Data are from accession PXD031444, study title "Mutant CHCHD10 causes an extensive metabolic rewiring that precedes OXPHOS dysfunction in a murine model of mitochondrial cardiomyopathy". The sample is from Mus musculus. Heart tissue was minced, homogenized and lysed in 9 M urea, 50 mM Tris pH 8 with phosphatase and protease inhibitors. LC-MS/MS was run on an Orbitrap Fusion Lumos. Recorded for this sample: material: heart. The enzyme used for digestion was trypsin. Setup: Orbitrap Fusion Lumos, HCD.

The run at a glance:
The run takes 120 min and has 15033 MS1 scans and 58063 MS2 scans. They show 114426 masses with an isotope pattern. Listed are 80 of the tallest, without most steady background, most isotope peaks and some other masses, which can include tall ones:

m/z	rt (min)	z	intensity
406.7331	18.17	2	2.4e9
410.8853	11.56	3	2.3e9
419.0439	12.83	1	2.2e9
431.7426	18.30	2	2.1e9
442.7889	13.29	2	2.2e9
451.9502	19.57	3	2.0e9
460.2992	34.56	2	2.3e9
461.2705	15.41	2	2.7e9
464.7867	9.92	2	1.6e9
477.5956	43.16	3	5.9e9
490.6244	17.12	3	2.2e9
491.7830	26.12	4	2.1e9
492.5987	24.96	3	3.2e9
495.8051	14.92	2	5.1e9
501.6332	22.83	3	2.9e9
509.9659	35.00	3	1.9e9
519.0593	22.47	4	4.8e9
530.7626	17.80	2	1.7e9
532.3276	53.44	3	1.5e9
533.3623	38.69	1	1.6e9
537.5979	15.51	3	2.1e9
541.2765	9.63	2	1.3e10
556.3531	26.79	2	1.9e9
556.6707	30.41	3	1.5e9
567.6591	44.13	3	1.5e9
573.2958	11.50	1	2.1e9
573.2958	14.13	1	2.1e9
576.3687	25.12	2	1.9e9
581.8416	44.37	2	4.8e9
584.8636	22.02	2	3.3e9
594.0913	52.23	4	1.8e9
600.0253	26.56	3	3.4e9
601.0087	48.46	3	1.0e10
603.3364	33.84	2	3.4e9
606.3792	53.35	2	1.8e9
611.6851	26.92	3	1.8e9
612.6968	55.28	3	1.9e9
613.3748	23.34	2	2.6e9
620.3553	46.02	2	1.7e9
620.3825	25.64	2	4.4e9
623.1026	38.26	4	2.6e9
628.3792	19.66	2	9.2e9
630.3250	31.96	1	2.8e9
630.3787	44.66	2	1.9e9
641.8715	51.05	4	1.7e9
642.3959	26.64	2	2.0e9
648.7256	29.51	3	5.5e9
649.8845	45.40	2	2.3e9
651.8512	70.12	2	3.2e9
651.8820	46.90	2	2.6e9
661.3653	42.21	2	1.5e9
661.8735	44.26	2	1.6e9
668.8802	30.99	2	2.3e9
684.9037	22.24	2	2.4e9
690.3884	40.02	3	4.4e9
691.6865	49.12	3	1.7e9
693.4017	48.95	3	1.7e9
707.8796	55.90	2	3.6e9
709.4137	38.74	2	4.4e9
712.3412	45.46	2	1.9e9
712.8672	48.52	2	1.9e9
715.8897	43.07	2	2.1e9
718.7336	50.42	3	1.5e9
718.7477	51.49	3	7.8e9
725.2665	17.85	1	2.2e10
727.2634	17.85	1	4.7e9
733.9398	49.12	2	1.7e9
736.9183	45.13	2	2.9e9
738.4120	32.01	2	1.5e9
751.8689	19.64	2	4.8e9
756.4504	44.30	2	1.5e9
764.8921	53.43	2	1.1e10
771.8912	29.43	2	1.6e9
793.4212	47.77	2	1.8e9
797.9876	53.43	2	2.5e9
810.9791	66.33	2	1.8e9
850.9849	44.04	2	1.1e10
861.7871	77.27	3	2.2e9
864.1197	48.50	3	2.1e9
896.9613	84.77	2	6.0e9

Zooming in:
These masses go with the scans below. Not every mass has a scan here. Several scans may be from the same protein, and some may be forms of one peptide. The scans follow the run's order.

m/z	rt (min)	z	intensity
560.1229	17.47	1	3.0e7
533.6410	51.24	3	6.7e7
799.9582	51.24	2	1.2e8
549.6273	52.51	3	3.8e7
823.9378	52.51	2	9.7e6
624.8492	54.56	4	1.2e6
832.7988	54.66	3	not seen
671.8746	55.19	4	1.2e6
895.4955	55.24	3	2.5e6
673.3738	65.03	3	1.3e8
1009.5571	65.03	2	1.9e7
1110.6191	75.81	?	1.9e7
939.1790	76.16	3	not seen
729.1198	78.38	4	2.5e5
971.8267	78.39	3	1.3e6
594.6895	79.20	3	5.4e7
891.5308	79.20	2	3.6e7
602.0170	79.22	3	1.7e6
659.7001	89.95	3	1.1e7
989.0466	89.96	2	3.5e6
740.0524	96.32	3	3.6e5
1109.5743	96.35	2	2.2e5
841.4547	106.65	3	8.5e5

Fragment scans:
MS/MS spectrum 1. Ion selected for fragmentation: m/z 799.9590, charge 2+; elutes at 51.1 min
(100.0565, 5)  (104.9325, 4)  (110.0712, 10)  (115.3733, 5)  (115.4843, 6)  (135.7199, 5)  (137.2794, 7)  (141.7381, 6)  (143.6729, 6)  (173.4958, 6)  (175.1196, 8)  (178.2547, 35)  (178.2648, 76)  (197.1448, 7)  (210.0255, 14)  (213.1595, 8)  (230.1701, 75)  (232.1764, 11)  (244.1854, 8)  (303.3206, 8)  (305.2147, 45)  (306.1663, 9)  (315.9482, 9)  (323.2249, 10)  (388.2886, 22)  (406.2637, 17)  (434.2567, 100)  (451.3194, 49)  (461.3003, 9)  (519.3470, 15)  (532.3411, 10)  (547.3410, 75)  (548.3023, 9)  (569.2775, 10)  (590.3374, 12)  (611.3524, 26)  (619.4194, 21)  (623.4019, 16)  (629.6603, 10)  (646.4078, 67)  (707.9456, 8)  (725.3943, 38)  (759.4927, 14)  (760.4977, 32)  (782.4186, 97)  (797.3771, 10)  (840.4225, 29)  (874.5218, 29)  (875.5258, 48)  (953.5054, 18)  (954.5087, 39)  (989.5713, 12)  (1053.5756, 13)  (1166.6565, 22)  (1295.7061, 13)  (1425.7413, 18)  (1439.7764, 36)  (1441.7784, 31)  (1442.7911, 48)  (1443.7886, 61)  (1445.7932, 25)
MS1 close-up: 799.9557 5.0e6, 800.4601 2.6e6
Best hit: [TMTpro]-ELVLDNC[Carbamidomethyl]K[TMTpro] - confident, 99%
Identified fragments: 305.2147 -> cleaved tag, 406.2637 -> a1, 434.2567 -> b1, 451.3194 -> y1, 519.3470 -> a2, 547.3410 -> b2, 611.3524 -> y2, 646.4078 -> b3, 725.3943 -> y3, 759.4927 -> b4, 840.4225 -> y4, 874.5218 -> b5, 953.5054 -> y5

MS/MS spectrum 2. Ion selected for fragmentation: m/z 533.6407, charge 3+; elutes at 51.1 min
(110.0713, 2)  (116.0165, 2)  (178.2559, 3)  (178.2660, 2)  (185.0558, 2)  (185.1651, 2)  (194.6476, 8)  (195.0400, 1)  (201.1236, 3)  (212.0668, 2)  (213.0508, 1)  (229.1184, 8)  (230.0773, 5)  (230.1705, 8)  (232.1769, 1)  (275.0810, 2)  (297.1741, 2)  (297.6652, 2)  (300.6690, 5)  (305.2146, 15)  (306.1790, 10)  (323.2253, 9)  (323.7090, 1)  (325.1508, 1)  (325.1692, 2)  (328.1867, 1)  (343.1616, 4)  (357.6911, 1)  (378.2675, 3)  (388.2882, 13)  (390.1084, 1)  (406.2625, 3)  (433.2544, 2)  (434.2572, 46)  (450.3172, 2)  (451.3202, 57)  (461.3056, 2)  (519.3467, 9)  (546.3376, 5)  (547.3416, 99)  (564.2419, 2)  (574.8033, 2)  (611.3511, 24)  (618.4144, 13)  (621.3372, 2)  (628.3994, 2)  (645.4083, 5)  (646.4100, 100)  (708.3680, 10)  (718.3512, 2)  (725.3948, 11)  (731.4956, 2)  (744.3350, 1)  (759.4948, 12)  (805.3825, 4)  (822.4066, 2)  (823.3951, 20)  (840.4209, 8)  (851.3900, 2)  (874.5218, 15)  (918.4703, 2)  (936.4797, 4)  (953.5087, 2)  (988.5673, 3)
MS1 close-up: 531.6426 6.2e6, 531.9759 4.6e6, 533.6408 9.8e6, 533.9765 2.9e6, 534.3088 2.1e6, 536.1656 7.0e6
Same neutral mass as scan 1, in a different charge state and at about the same time. The peaks in common include that scan's b3, b4, b5, y1, y2, y3, y4 and y5.
Best hit: [TMTpro]-ELVLDNC[Carbamidomethyl]K[TMTpro] - confident, 99%
Identified fragments: 201.1236 -> int. LD-CO, 229.1184 -> int. LD, 230.0773 -> int. DN, 275.0810 -> int. NC[Carbamidomethyl], 297.6652 -> y2-NH3++, 305.2146 -> cleaved tag, 306.1790 -> y2++, 328.1867 -> int. VLD, 343.1616 -> int. LDN, 390.1084 -> int. DNC[Carbamidomethyl], 406.2625 -> a1, 434.2572 -> b1, 451.3202 -> y1, 519.3467 -> a2, 547.3416 -> b2, 611.3511 -> y2, 618.4144 -> a3, 628.3994 -> b3-H2O, 646.4100 -> b3, 708.3680 -> y3-NH3, 725.3948 -> y3, 731.4956 -> a4, 759.4948 -> b4, 822.4066 -> y4-H2O, 823.3951 -> y4-NH3, 840.4209 -> y4, 874.5218 -> b5, 936.4797 -> y5-NH3, 953.5087 -> y5, 988.5673 -> b6

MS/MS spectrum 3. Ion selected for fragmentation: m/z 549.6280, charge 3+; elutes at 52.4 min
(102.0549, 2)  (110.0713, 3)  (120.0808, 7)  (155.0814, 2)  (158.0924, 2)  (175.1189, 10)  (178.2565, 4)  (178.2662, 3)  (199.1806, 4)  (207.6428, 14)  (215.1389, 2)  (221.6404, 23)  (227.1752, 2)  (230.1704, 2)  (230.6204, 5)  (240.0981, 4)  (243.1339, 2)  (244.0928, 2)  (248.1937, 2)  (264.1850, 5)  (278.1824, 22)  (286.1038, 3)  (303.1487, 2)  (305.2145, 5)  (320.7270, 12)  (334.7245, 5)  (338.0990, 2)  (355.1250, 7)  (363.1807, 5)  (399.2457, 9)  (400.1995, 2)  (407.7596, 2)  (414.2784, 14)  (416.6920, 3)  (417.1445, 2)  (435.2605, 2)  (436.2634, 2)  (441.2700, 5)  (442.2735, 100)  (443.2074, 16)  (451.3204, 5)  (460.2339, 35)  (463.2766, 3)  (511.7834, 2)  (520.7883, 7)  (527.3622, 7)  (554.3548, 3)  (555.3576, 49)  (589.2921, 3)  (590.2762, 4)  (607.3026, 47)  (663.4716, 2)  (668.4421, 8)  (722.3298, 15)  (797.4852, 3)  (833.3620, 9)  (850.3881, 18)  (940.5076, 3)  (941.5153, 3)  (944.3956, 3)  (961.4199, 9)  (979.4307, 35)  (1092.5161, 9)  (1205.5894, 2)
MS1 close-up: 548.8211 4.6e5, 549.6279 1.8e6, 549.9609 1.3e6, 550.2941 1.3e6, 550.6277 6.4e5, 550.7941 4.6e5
Best hit: [TMTpro]-HLIEQDFPGMR - confident, 99%
Identified fragments: 102.0549 -> immonium E, 110.0713 -> immonium H, 120.0808 -> immonium F, 155.0814 -> int. PG, 158.0924 -> y1-NH3, 175.1189 -> y1, 199.1806 -> int. LI-CO, 215.1389 -> int. IE-CO, 221.6404 -> b1++, 227.1752 -> int. LI, 230.6204 -> y4++, 243.1339 -> int. IE, 244.0928 -> int. QD, 278.1824 -> b2++, 305.2145 -> cleaved tag, 334.7245 -> b3++, 363.1807 -> y3, 399.2457 -> b4++, 414.2784 -> a1, 416.6920 -> y7-H2O++, 442.2735 -> b1, 443.2074 -> y4-NH3, 460.2339 -> y4, 463.2766 -> b5++, 511.7834 -> b6-H2O++, 520.7883 -> b6++, 527.3622 -> a2, 555.3576 -> b2, 590.2762 -> y5-NH3, 607.3026 -> y5, 668.4421 -> b3, 722.3298 -> y6, 797.4852 -> b4, 833.3620 -> y7-NH3, 850.3881 -> y7, 961.4199 -> y8-H2O, 979.4307 -> y8, 1092.5161 -> y9, 1205.5894 -> y10

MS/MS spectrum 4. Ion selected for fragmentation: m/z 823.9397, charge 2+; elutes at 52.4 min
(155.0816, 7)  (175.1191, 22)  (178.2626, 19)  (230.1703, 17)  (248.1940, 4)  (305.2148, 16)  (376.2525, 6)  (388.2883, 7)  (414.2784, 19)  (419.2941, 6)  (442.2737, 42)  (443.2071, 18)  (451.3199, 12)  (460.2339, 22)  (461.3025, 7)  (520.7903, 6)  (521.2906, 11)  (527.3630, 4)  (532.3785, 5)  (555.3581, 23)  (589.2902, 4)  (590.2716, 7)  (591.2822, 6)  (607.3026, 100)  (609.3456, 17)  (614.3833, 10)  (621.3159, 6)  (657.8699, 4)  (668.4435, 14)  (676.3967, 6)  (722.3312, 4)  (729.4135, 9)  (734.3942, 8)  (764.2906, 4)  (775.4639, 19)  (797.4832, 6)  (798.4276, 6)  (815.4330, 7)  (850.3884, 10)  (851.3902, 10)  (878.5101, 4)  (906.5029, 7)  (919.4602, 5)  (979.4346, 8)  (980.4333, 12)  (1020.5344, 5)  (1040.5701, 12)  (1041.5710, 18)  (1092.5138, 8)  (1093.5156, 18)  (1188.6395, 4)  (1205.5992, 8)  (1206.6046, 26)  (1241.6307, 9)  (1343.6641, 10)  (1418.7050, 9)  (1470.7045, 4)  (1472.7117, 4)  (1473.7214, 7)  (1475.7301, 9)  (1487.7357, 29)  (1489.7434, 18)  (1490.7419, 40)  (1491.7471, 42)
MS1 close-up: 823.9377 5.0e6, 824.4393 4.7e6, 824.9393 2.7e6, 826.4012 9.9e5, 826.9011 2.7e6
The same neutral mass as scan 3, in a different charge state and at about the same time. Recurring here: scan 3's y1, y4, y5, y6, y7, y8, y9 and y10.
Best hit: [TMTpro]-HLIEQDFPGMR - confident, 99%
Identified fragments: 155.0816 -> int. PG, 175.1191 -> y1, 305.2148 -> cleaved tag, 414.2784 -> a1, 442.2737 -> b1, 443.2071 -> y4-NH3, 460.2339 -> y4, 520.7903 -> b6++, 527.3630 -> a2, 555.3581 -> b2, 590.2716 -> y5-NH3, 607.3026 -> y5, 668.4435 -> b3, 722.3312 -> y6, 797.4832 -> b4, 850.3884 -> y7, 851.3902 -> y7 isotope, 979.4346 -> y8, 1040.5701 -> b6, 1092.5138 -> y9, 1205.5992 -> y10

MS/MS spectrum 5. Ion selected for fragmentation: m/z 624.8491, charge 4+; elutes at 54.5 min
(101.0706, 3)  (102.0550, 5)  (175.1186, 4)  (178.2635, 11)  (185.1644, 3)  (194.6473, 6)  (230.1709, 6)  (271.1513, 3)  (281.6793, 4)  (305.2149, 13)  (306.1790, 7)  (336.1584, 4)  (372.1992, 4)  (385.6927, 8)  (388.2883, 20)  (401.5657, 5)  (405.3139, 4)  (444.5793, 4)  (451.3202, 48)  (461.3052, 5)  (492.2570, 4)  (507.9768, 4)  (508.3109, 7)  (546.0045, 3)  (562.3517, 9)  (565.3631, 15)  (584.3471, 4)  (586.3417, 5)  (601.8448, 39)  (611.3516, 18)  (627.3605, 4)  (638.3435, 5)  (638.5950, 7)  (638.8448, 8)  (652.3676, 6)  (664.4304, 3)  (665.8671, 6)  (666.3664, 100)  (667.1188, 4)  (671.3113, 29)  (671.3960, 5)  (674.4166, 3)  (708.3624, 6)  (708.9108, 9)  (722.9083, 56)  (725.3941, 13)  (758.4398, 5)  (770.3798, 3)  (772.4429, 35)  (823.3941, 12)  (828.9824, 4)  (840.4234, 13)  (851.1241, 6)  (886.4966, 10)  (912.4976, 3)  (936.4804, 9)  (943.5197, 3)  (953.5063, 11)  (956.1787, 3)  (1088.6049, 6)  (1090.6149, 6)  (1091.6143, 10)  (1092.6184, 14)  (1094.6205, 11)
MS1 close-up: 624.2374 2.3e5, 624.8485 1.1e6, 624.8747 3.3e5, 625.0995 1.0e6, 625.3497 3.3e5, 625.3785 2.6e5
Against scan 1, the neutral mass is about 897.46 Da heavier. Shared peaks include that scan's y1, y2, y3, y4 and y5.
Best hit: NRTPSDVK[TMTpro]ELVLDNC[Carbamidomethyl]K[TMTpro] - confident, 99%
Identified fragments: 102.0550 -> immonium E, 271.1513 -> b2, 305.2149 -> cleaved tag, 306.1790 -> y2++, 336.1584 -> b6++, 372.1992 -> b3, 385.6927 -> b7++, 401.5657 -> b8+++, 444.5793 -> b9+++, 451.3202 -> y1, 562.3517 -> int. K[TMTpro]E, 601.8448 -> b8++, 611.3516 -> y2, 638.8448 -> y8-H2O++, 666.3664 -> b9++, 671.3113 -> b6, 708.3624 -> y3-NH3, 722.9083 -> b10++, 725.3941 -> y3, 770.3798 -> b7, 772.4429 -> b11++, 823.3941 -> y4-NH3, 828.9824 -> b12++, 840.4234 -> y4, 886.4966 -> b13++, 936.4804 -> y5-NH3, 943.5197 -> b14++, 953.5063 -> y5

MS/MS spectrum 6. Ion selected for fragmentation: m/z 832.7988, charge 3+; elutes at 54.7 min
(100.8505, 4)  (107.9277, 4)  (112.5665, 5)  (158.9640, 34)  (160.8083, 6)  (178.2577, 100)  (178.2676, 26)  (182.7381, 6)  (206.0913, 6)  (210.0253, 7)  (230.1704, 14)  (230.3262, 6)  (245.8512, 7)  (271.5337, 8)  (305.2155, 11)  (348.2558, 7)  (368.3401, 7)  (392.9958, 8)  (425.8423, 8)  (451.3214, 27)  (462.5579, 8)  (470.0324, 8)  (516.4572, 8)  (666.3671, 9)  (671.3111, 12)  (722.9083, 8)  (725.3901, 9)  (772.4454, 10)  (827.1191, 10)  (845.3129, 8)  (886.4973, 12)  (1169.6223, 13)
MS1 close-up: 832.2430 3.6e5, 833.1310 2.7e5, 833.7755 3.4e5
Same neutral mass as scan 5, at another charge and at about the same time. Recurring here: that scan's b6, b9++, b10++, b11++, b13++, y1 and y3.
Best hit: NRTPSDVK[TMTpro]ELVLDNC[Carbamidomethyl]K[TMTpro] - fairly confident, 90%
Identified fragments: 305.2155 -> cleaved tag, 451.3214 -> y1, 666.3671 -> b9++, 671.3111 -> b6, 722.9083 -> b10++, 725.3901 -> y3, 772.4454 -> b11++, 827.1191 -> p-NH3+++, 886.4973 -> b13++

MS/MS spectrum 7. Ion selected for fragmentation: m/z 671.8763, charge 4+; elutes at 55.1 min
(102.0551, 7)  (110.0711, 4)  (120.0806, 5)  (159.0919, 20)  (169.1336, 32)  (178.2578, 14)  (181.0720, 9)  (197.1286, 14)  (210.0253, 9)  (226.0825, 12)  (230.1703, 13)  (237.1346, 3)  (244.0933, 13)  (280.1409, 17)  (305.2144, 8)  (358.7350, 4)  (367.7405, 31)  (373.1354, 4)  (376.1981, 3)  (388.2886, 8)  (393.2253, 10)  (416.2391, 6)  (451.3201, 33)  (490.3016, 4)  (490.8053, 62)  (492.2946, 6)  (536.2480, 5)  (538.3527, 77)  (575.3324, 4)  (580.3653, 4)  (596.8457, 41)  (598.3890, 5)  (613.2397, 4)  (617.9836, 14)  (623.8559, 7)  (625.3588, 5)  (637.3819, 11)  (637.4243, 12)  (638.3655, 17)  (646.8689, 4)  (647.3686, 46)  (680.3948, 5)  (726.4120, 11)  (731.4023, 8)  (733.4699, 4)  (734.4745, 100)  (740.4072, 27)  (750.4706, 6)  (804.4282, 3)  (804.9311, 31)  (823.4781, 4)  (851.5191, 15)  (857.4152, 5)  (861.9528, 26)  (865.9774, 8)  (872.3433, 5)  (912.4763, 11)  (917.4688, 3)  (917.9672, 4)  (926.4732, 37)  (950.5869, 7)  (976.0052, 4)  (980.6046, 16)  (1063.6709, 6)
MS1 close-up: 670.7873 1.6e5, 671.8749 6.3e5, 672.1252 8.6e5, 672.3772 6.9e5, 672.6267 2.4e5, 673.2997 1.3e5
Best hit: [TMTpro]-K[TMTpro]QDPDTWENEVPVSK[TMTpro] - confident, 99%
Identified fragments: 102.0551 -> immonium E, 159.0919 -> immonium W, 169.1336 -> int. VP-CO, 197.1286 -> int. VP, 244.0933 -> int. QD, 305.2144 -> cleaved tag, 358.7350 -> y4-H2O++, 367.7405 -> y4++, 373.1354 -> int. ENE, 451.3201 -> y1, 490.8053 -> b3++, 538.3527 -> y2, 596.8457 -> b5++, 637.4243 -> y3, 638.3655 -> b6-H2O++, 647.3686 -> b6++, 731.4023 -> b7-H2O++, 734.4745 -> y4, 740.4072 -> b7++, 804.9311 -> b8++, 861.9528 -> b9++, 917.4688 -> b10-H2O++, 917.9672 -> b10-NH3++, 926.4732 -> b10++, 976.0052 -> b11++, 980.6046 -> b3

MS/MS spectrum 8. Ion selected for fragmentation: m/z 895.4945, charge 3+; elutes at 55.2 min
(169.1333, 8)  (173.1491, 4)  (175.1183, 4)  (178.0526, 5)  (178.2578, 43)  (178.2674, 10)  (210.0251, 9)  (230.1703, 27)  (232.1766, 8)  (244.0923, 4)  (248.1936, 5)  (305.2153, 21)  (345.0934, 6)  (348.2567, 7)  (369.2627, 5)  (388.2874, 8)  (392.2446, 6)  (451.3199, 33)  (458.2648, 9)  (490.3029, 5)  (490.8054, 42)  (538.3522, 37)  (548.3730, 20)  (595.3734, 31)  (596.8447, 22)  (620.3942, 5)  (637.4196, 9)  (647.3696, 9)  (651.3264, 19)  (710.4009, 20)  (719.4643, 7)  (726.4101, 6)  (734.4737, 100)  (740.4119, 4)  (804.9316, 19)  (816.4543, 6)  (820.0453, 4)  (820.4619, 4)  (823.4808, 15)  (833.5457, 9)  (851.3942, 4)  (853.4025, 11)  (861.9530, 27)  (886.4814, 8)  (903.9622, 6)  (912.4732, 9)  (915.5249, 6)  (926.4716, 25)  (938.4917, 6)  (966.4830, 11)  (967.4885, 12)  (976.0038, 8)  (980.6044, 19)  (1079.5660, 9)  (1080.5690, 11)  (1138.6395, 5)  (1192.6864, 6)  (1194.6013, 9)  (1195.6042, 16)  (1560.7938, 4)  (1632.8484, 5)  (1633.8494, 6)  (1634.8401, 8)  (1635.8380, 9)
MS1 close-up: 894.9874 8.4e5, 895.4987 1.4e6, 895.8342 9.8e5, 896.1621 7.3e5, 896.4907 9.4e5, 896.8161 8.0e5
Same neutral mass as scan 7, in a different charge state and at about the same time. Recurring here: that scan's b8++, b9++, b10++, b11++, y1, y2, y3 and y4.
Best hit: [TMTpro]-K[TMTpro]QDPDTWENEVPVSK[TMTpro] - confident, 99%
Identified fragments: 244.0923 -> int. QD, 305.2153 -> cleaved tag, 369.2627 -> b1++, 451.3199 -> y1, 490.8054 -> b3++, 538.3522 -> y2, 596.8447 -> b5++, 620.3942 -> y3-NH3, 637.4196 -> y3, 647.3696 -> b6++, 734.4737 -> y4, 740.4119 -> b7++, 804.9316 -> b8++, 833.5457 -> y5, 861.9530 -> b9++, 926.4716 -> b10++, 967.4885 -> b11-NH3++, 976.0038 -> b11++, 980.6044 -> b3, 1192.6864 -> b5

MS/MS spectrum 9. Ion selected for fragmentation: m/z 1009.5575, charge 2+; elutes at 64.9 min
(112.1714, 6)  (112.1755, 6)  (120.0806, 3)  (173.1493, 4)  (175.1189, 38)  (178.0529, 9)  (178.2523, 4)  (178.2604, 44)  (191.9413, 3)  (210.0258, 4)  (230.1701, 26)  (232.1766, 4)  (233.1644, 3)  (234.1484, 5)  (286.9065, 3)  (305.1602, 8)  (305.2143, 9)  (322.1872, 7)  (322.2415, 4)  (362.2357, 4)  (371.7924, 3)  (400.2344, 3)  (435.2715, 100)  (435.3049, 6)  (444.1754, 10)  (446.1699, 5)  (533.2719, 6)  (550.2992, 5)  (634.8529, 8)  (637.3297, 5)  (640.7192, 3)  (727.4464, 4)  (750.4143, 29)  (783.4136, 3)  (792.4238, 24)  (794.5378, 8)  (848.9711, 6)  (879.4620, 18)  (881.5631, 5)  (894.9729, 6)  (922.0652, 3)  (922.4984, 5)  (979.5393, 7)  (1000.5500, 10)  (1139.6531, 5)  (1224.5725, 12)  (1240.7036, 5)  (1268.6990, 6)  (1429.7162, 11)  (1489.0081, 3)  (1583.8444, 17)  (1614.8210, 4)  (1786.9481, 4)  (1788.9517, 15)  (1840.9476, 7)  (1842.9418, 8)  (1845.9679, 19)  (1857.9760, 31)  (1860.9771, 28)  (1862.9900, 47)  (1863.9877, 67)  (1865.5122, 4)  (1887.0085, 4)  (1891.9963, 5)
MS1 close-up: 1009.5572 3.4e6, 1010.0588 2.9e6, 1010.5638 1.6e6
Best hit: [TMTpro]-GK[TMTpro]SEEELSDLFR - confident, 99%
Identified fragments: 120.0806 -> immonium F, 175.1189 -> y1, 305.1602 -> y2-NH3, 305.2143 -> cleaved tag, 322.1872 -> y2, 362.2357 -> b1, 435.2715 -> y3, 533.2719 -> y4-NH3, 550.2992 -> y4, 634.8529 -> b6++, 637.3297 -> y5, 750.4143 -> y6, 783.4136 -> b9-H2O++, 792.4238 -> b9++, 794.5378 -> b2, 848.9711 -> b10++, 879.4620 -> y7, 881.5631 -> b3, 922.4984 -> b11++, 1000.5500 -> p-H2O++, 1139.6531 -> b5, 1224.5725 -> y10, 1240.7036 -> a6, 1268.6990 -> b6, 1583.8444 -> b9

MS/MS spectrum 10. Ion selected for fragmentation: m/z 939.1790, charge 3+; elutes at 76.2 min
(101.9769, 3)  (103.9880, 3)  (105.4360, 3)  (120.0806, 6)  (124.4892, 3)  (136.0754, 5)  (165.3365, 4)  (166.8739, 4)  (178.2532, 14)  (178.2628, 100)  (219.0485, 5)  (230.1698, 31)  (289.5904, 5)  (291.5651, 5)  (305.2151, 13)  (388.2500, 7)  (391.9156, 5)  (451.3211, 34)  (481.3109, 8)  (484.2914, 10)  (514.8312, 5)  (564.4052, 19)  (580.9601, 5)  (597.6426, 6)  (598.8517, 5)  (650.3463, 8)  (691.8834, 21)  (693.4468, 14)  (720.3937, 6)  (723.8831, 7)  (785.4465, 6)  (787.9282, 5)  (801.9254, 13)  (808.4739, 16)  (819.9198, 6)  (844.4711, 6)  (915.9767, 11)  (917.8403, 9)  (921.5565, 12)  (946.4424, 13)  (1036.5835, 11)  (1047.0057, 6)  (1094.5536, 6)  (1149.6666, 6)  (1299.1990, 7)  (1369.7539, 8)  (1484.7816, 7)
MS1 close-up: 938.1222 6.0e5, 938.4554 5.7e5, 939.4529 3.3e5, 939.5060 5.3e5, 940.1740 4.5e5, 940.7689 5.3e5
Best hit: [TMTpro]-M[Oxidation]FDK[TMTpro]NADGYIDLDELK[TMTpro] - fairly confident, 90%
Identified fragments: 120.0806 -> immonium F, 136.0754 -> immonium Y, 305.2151 -> cleaved tag, 451.3211 -> y1, 564.4052 -> y2, 650.3463 -> b3-CH4SO, 693.4468 -> y3, 723.8831 -> b7++, 808.4739 -> y4, 917.8403 -> p-CH4SO+++, 921.5565 -> y5, 1036.5835 -> y6, 1149.6666 -> y7, 1369.7539 -> y9, 1484.7816 -> y10

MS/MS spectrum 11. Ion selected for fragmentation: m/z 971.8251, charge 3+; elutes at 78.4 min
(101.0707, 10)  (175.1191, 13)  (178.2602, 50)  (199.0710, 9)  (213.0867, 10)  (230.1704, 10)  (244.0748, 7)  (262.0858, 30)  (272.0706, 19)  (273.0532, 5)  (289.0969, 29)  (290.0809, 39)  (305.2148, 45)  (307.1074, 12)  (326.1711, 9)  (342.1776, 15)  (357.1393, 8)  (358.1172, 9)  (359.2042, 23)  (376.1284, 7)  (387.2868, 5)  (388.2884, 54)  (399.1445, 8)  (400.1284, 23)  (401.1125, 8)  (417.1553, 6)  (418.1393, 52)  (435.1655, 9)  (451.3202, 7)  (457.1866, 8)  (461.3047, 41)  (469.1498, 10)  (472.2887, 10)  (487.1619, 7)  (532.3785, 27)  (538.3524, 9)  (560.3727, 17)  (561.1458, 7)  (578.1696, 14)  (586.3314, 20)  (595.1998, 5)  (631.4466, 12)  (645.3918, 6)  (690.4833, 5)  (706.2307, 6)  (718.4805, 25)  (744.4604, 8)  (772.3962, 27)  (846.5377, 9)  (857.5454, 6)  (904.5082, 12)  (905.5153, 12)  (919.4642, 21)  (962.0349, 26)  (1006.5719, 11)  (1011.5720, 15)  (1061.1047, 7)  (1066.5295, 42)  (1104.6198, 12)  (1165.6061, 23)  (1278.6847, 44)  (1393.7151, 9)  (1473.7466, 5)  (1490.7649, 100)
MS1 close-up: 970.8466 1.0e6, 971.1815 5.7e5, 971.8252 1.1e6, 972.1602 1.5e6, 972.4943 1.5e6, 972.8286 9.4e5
Best hit: C[Carbamidomethyl]EQC[Carbamidomethyl]QSVVK[TMTpro]PDIVFFGENLPSR - confident, 99%
Identified fragments: 101.0707 -> immonium Q, 175.1191 -> y1, 213.0867 -> int. PD, 262.0858 -> a2, 272.0706 -> b2-H2O, 289.0969 -> int. QC[Carbamidomethyl], 290.0809 -> b2, 305.2148 -> cleaved tag, 326.1711 -> int. PDI, 342.1776 -> y3-NH3, 358.1172 -> int. C[Carbamidomethyl]QS-H2O, 359.2042 -> y3, 376.1284 -> int. C[Carbamidomethyl]QS, 400.1284 -> b3-H2O, 401.1125 -> b3-NH3, 417.1553 -> int. QC[Carbamidomethyl]Q, 418.1393 -> b3, 472.2887 -> y4, 532.3785 -> int. VK[TMTpro], 561.1458 -> b4-NH3, 578.1696 -> b4, 586.3314 -> y5, 631.4466 -> int. VVK[TMTpro], 645.3918 -> int. K[TMTpro]PD, 706.2307 -> b5, 718.4805 -> int. SVVK[TMTpro], 744.4604 -> int. VK[TMTpro]PD, 772.3962 -> y7, 919.4642 -> y8, 962.0349 -> y14++, 1011.5720 -> y15++, 1061.1047 -> y16++, 1066.5295 -> y9, 1104.6198 -> y17++, 1165.6061 -> y10, 1278.6847 -> y11, 1393.7151 -> y12, 1473.7466 -> y13-NH3, 1490.7649 -> y13

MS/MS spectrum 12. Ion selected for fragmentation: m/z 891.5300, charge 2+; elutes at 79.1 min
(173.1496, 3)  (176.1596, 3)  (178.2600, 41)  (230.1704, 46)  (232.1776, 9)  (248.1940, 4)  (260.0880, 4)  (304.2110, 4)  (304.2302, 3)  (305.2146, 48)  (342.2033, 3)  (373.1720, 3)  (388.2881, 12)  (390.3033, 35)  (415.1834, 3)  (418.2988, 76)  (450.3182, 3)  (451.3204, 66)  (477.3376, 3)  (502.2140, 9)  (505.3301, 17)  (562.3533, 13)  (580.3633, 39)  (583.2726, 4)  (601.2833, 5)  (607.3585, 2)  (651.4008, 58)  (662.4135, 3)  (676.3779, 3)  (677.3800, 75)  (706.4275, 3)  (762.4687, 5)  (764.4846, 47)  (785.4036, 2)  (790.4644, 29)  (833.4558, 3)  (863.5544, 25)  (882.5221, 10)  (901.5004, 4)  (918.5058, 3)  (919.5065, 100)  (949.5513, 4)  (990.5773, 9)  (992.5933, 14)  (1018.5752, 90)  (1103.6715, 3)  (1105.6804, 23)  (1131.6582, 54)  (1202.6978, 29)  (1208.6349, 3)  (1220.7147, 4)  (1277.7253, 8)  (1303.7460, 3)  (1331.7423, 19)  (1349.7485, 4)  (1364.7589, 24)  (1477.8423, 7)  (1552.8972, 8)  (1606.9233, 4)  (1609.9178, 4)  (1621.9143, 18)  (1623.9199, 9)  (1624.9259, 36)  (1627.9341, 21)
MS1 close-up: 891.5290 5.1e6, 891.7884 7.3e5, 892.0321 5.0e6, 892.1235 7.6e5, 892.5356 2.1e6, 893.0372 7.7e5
Best hit: [TMTpro]-ISGDLEVLAEK[TMTpro] - confident, 99%
Identified fragments: 260.0880 -> int. SGD, 305.2146 -> cleaved tag, 342.2033 -> int. LEV, 373.1720 -> int. SGDL, 390.3033 -> a1, 415.1834 -> int. GDLE, 418.2988 -> b1, 451.3204 -> y1, 477.3376 -> a2, 505.3301 -> b2, 562.3533 -> b3, 580.3633 -> y2, 651.4008 -> y3, 677.3800 -> b4, 762.4687 -> a5, 764.4846 -> y4, 790.4644 -> b5, 863.5544 -> y5, 882.5221 -> p-H2O++, 901.5004 -> b6-H2O, 919.5065 -> b6, 990.5773 -> a7, 992.5933 -> y6, 1018.5752 -> b7, 1103.6715 -> a8, 1105.6804 -> y7, 1131.6582 -> b8, 1202.6978 -> b9, 1220.7147 -> y8, 1277.7253 -> y9, 1303.7460 -> a10, 1331.7423 -> b10, 1364.7589 -> y10

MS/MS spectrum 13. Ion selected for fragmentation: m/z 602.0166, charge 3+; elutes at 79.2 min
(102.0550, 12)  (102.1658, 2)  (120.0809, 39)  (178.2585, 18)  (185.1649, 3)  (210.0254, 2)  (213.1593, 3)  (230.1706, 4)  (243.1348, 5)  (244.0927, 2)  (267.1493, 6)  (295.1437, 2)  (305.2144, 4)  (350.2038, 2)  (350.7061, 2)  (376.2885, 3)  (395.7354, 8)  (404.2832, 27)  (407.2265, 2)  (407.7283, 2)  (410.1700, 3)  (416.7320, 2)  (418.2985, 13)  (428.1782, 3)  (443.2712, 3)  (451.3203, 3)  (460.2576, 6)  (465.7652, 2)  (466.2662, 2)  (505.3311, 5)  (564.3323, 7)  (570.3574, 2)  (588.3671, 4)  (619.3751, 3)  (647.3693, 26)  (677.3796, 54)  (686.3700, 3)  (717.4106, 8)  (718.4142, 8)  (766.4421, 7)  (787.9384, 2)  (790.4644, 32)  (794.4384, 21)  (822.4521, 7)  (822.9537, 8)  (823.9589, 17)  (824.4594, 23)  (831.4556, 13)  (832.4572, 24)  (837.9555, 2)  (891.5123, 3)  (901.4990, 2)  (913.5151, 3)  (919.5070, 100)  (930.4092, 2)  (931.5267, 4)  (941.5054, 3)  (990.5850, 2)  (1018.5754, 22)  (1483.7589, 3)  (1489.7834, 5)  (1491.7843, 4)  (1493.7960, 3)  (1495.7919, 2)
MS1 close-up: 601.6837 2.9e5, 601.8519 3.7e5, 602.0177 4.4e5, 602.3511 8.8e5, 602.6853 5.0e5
Compared with scan 12, the neutral mass is about 21.98 Da heavier. Shared peaks include scan 12's b1, b2, b4, b5, b6, b7 and y1.
Best hit: [TMTpro]-ISGDLEVLAEK[TMTpro] with a sodium ion in place of a proton (+21.982 Da); the site is not settled - fairly confident, 90%
Identified fragments: 102.0550 -> immonium E, 305.2144 -> cleaved tag, 418.2985 -> b1, 443.2712 -> y5++, 451.3203 -> y1, 505.3311 -> b2, 564.3323 -> y7++, 677.3796 -> b4, 790.4644 -> b5, 891.5123 -> a6, 901.4990 -> b6-H2O, 919.5070 -> b6, 990.5850 -> a7, 1018.5754 -> b7

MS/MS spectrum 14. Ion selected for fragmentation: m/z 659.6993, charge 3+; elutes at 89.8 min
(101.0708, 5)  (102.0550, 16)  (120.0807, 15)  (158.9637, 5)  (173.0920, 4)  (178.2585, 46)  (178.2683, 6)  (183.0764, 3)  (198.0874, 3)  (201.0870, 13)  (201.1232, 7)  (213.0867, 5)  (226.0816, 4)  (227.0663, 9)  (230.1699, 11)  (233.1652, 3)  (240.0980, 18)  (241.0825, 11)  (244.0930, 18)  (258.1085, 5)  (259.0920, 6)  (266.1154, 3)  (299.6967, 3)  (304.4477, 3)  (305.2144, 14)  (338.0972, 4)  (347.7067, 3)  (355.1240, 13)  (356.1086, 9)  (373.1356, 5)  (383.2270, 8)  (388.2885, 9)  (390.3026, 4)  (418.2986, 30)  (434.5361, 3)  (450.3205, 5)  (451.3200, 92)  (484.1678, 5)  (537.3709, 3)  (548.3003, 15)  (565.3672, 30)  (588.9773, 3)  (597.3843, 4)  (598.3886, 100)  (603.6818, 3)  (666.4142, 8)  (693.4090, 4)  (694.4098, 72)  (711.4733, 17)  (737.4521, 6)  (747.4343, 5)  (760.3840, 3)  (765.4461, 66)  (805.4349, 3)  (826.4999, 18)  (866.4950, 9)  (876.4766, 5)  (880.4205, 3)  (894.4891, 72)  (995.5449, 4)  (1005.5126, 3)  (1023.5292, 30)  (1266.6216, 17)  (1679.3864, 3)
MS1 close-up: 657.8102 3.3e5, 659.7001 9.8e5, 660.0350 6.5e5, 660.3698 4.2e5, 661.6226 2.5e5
Best hit: [TMTpro]-LFEAEEQDLFK[TMTpro] - confident, 99%
Identified fragments: 101.0708 -> immonium Q, 102.0550 -> immonium E, 120.0807 -> immonium F, 173.0920 -> int. EA-CO, 183.0764 -> int. EA-H2O, 201.0870 -> int. EA, 240.0980 -> int. EQ-H2O, 241.0825 -> int. EE-H2O, 244.0930 -> int. QD, 258.1085 -> int. EQ, 259.0920 -> int. EE, 299.6967 -> y2++, 305.2144 -> cleaved tag, 355.1240 -> int. EQD-H2O, 373.1356 -> int. EQD, 390.3026 -> a1, 418.2986 -> b1, 451.3200 -> y1, 537.3709 -> a2, 565.3672 -> b2, 598.3886 -> y2, 666.4142 -> a3, 694.4098 -> b3, 711.4733 -> y3, 737.4521 -> a4, 747.4343 -> b4-H2O, 765.4461 -> b4, 826.4999 -> y4, 866.4950 -> a5, 876.4766 -> b5-H2O, 894.4891 -> b5, 1005.5126 -> b6-H2O, 1023.5292 -> b6, 1266.6216 -> b8

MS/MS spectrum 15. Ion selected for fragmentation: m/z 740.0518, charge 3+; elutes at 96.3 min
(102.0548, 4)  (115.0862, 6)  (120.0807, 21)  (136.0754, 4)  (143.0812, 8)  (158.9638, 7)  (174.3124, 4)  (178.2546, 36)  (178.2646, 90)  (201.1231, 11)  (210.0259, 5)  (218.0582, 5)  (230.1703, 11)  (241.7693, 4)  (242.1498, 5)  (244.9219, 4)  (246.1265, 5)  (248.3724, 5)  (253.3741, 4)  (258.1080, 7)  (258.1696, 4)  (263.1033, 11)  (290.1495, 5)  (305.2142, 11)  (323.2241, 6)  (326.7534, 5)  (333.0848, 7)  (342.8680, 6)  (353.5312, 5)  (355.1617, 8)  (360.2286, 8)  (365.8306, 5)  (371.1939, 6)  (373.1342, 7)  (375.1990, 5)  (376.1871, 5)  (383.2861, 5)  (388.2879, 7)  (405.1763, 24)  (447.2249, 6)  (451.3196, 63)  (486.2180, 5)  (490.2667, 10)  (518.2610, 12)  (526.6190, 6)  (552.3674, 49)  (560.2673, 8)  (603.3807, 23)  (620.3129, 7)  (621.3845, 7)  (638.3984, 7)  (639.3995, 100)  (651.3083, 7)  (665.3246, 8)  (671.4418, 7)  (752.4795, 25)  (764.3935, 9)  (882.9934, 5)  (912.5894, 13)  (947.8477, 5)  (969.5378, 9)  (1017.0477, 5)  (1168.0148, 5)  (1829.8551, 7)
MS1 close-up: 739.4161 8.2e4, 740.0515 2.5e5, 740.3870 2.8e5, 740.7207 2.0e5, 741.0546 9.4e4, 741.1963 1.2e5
Best hit: AAFDIFVLGAEDGC[Carbamidomethyl]ISTK[TMTpro] - confident, 99%
Identified fragments: 102.0548 -> immonium E, 115.0862 -> a2, 120.0807 -> immonium F, 143.0812 -> b2, 201.1231 -> int. IS, 218.0582 -> int. GC[Carbamidomethyl], 242.1498 -> int. LGA, 258.1080 -> int. GAE, 263.1033 -> int. FD, 290.1495 -> b3, 305.2142 -> cleaved tag, 333.0848 -> int. DGC[Carbamidomethyl], 360.2286 -> int. IFV, 371.1939 -> int. LGAE, 373.1342 -> int. GAED, 376.1871 -> int. FDI, 405.1763 -> b4, 447.2249 -> int. AFDI, 451.3196 -> y1, 490.2667 -> a5, 518.2610 -> b5, 552.3674 -> y2, 621.3845 -> y3-H2O, 639.3995 -> y3, 665.3246 -> b6, 752.4795 -> y4, 764.3935 -> b7, 969.5378 -> y6

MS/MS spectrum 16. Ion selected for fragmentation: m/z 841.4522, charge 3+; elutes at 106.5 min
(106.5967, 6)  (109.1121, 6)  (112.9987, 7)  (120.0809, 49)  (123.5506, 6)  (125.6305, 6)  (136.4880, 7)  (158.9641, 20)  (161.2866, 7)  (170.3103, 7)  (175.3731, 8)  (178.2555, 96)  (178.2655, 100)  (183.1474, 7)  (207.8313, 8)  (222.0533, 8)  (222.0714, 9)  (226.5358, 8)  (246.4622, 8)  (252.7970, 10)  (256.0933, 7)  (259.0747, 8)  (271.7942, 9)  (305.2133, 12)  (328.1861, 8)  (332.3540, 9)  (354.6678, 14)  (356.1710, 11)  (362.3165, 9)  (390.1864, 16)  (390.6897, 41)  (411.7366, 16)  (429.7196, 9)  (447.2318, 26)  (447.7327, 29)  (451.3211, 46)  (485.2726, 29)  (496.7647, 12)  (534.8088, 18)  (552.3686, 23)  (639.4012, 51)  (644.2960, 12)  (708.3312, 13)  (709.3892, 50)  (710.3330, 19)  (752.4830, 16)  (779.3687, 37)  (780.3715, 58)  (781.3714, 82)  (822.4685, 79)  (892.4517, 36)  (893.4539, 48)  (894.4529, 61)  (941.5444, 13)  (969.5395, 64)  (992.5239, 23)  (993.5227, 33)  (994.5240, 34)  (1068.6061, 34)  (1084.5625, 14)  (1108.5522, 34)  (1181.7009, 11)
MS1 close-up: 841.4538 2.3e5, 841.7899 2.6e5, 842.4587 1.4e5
Relative to scan 15, this peptide measures about 304.20 Da heavier. The peaks in common include scan 15's y1, y2, y3 and y4. Shifted by that mass: that scan's b4 to 709.3892, b5 to 822.4685, b6 to 969.5395, b7 to 1068.6061.
Best hit: [TMTpro]-AAFDIFVLGAEDGC[Carbamidomethyl]ISTK[TMTpro] - confident, 99%
Identified fragments: 120.0809 -> immonium F, 305.2133 -> cleaved tag, 451.3211 -> y1, 485.2726 -> y6++, 552.3686 -> y2, 639.4012 -> y3, 709.3892 -> b4, 752.4830 -> y4, 822.4685 -> b5, 941.5444 -> a6, 969.5395 -> b6, 1068.6061 -> b7, 1084.5625 -> y7, 1181.7009 -> b8

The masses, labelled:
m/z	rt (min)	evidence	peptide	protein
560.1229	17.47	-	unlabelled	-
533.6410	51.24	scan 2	[TMTpro]-ELVLDNC[Carbamidomethyl]K[TMTpro]	Anp32a (or a close relative)
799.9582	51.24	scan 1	[TMTpro]-ELVLDNC[Carbamidomethyl]K[TMTpro]	Anp32a (or a close relative)
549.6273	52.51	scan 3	[TMTpro]-HLIEQDFPGMR	Ehd1
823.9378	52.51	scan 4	[TMTpro]-HLIEQDFPGMR	Ehd1
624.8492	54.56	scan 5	NRTPSDVK[TMTpro]ELVLDNC[Carbamidomethyl]K[TMTpro]	Anp32a
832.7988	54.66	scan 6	NRTPSDVK[TMTpro]ELVLDNC[Carbamidomethyl]K[TMTpro]	Anp32a
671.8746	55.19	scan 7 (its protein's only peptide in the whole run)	[TMTpro]-K[TMTpro]QDPDTWENEVPVSK[TMTpro]	Usp13 (rests on one peptide)
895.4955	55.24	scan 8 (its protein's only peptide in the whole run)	[TMTpro]-K[TMTpro]QDPDTWENEVPVSK[TMTpro]	Usp13 (rests on one peptide)
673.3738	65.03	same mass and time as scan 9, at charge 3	[TMTpro]-GK[TMTpro]SEEELSDLFR	Tnnc1
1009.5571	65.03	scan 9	[TMTpro]-GK[TMTpro]SEEELSDLFR	Tnnc1
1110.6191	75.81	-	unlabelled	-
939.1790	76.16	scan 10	[TMTpro]-M[Oxidation]FDK[TMTpro]NADGYIDLDELK[TMTpro]	Tnnc1
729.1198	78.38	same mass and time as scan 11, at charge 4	C[Carbamidomethyl]EQC[Carbamidomethyl]QSVVK[TMTpro]PDIVFFGENLPSR	Sirt2
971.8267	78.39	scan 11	C[Carbamidomethyl]EQC[Carbamidomethyl]QSVVK[TMTpro]PDIVFFGENLPSR	Sirt2
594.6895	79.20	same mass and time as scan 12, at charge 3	[TMTpro]-ISGDLEVLAEK[TMTpro]	Anp32a (or a close relative)
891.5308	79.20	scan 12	[TMTpro]-ISGDLEVLAEK[TMTpro]	Anp32a (or a close relative)
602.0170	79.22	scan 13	[TMTpro]-ISGDLEVLAEK[TMTpro] plus a sodium ion in place of a proton (+21.982 Da), site not determined	Anp32a (or a close relative)
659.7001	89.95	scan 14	[TMTpro]-LFEAEEQDLFK[TMTpro]	Ehd1
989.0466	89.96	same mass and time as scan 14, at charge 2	[TMTpro]-LFEAEEQDLFK[TMTpro]	Ehd1
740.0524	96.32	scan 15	AAFDIFVLGAEDGC[Carbamidomethyl]ISTK[TMTpro]	Tnnc1
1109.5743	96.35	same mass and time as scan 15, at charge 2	AAFDIFVLGAEDGC[Carbamidomethyl]ISTK[TMTpro]	Tnnc1
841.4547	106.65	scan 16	[TMTpro]-AAFDIFVLGAEDGC[Carbamidomethyl]ISTK[TMTpro]	Tnnc1

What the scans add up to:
- Scans 1, 2, 5, 6, 12 and 13: 3 peptides of Acidic leucine-rich nuclear phosphoprotein 32 family member A (Anp32a, O35381). These scans cover residues 13-28 and 76-86 of its 247 residues. 2 of the peptides could also come from a close relative.
- Scans 3, 4 and 14: 2 peptides of EH domain-containing protein 1 (Ehd1, Q9WVK4). These scans cover residues 77-87 and 270-280 of its 534 residues.
- Scans 9, 10, 15 and 16: 3 peptides of Troponin C, slow skeletal and cardiac muscles (Tnnc1, P19123). These scans cover residues 22-39 and 91-118 of its 161 residues.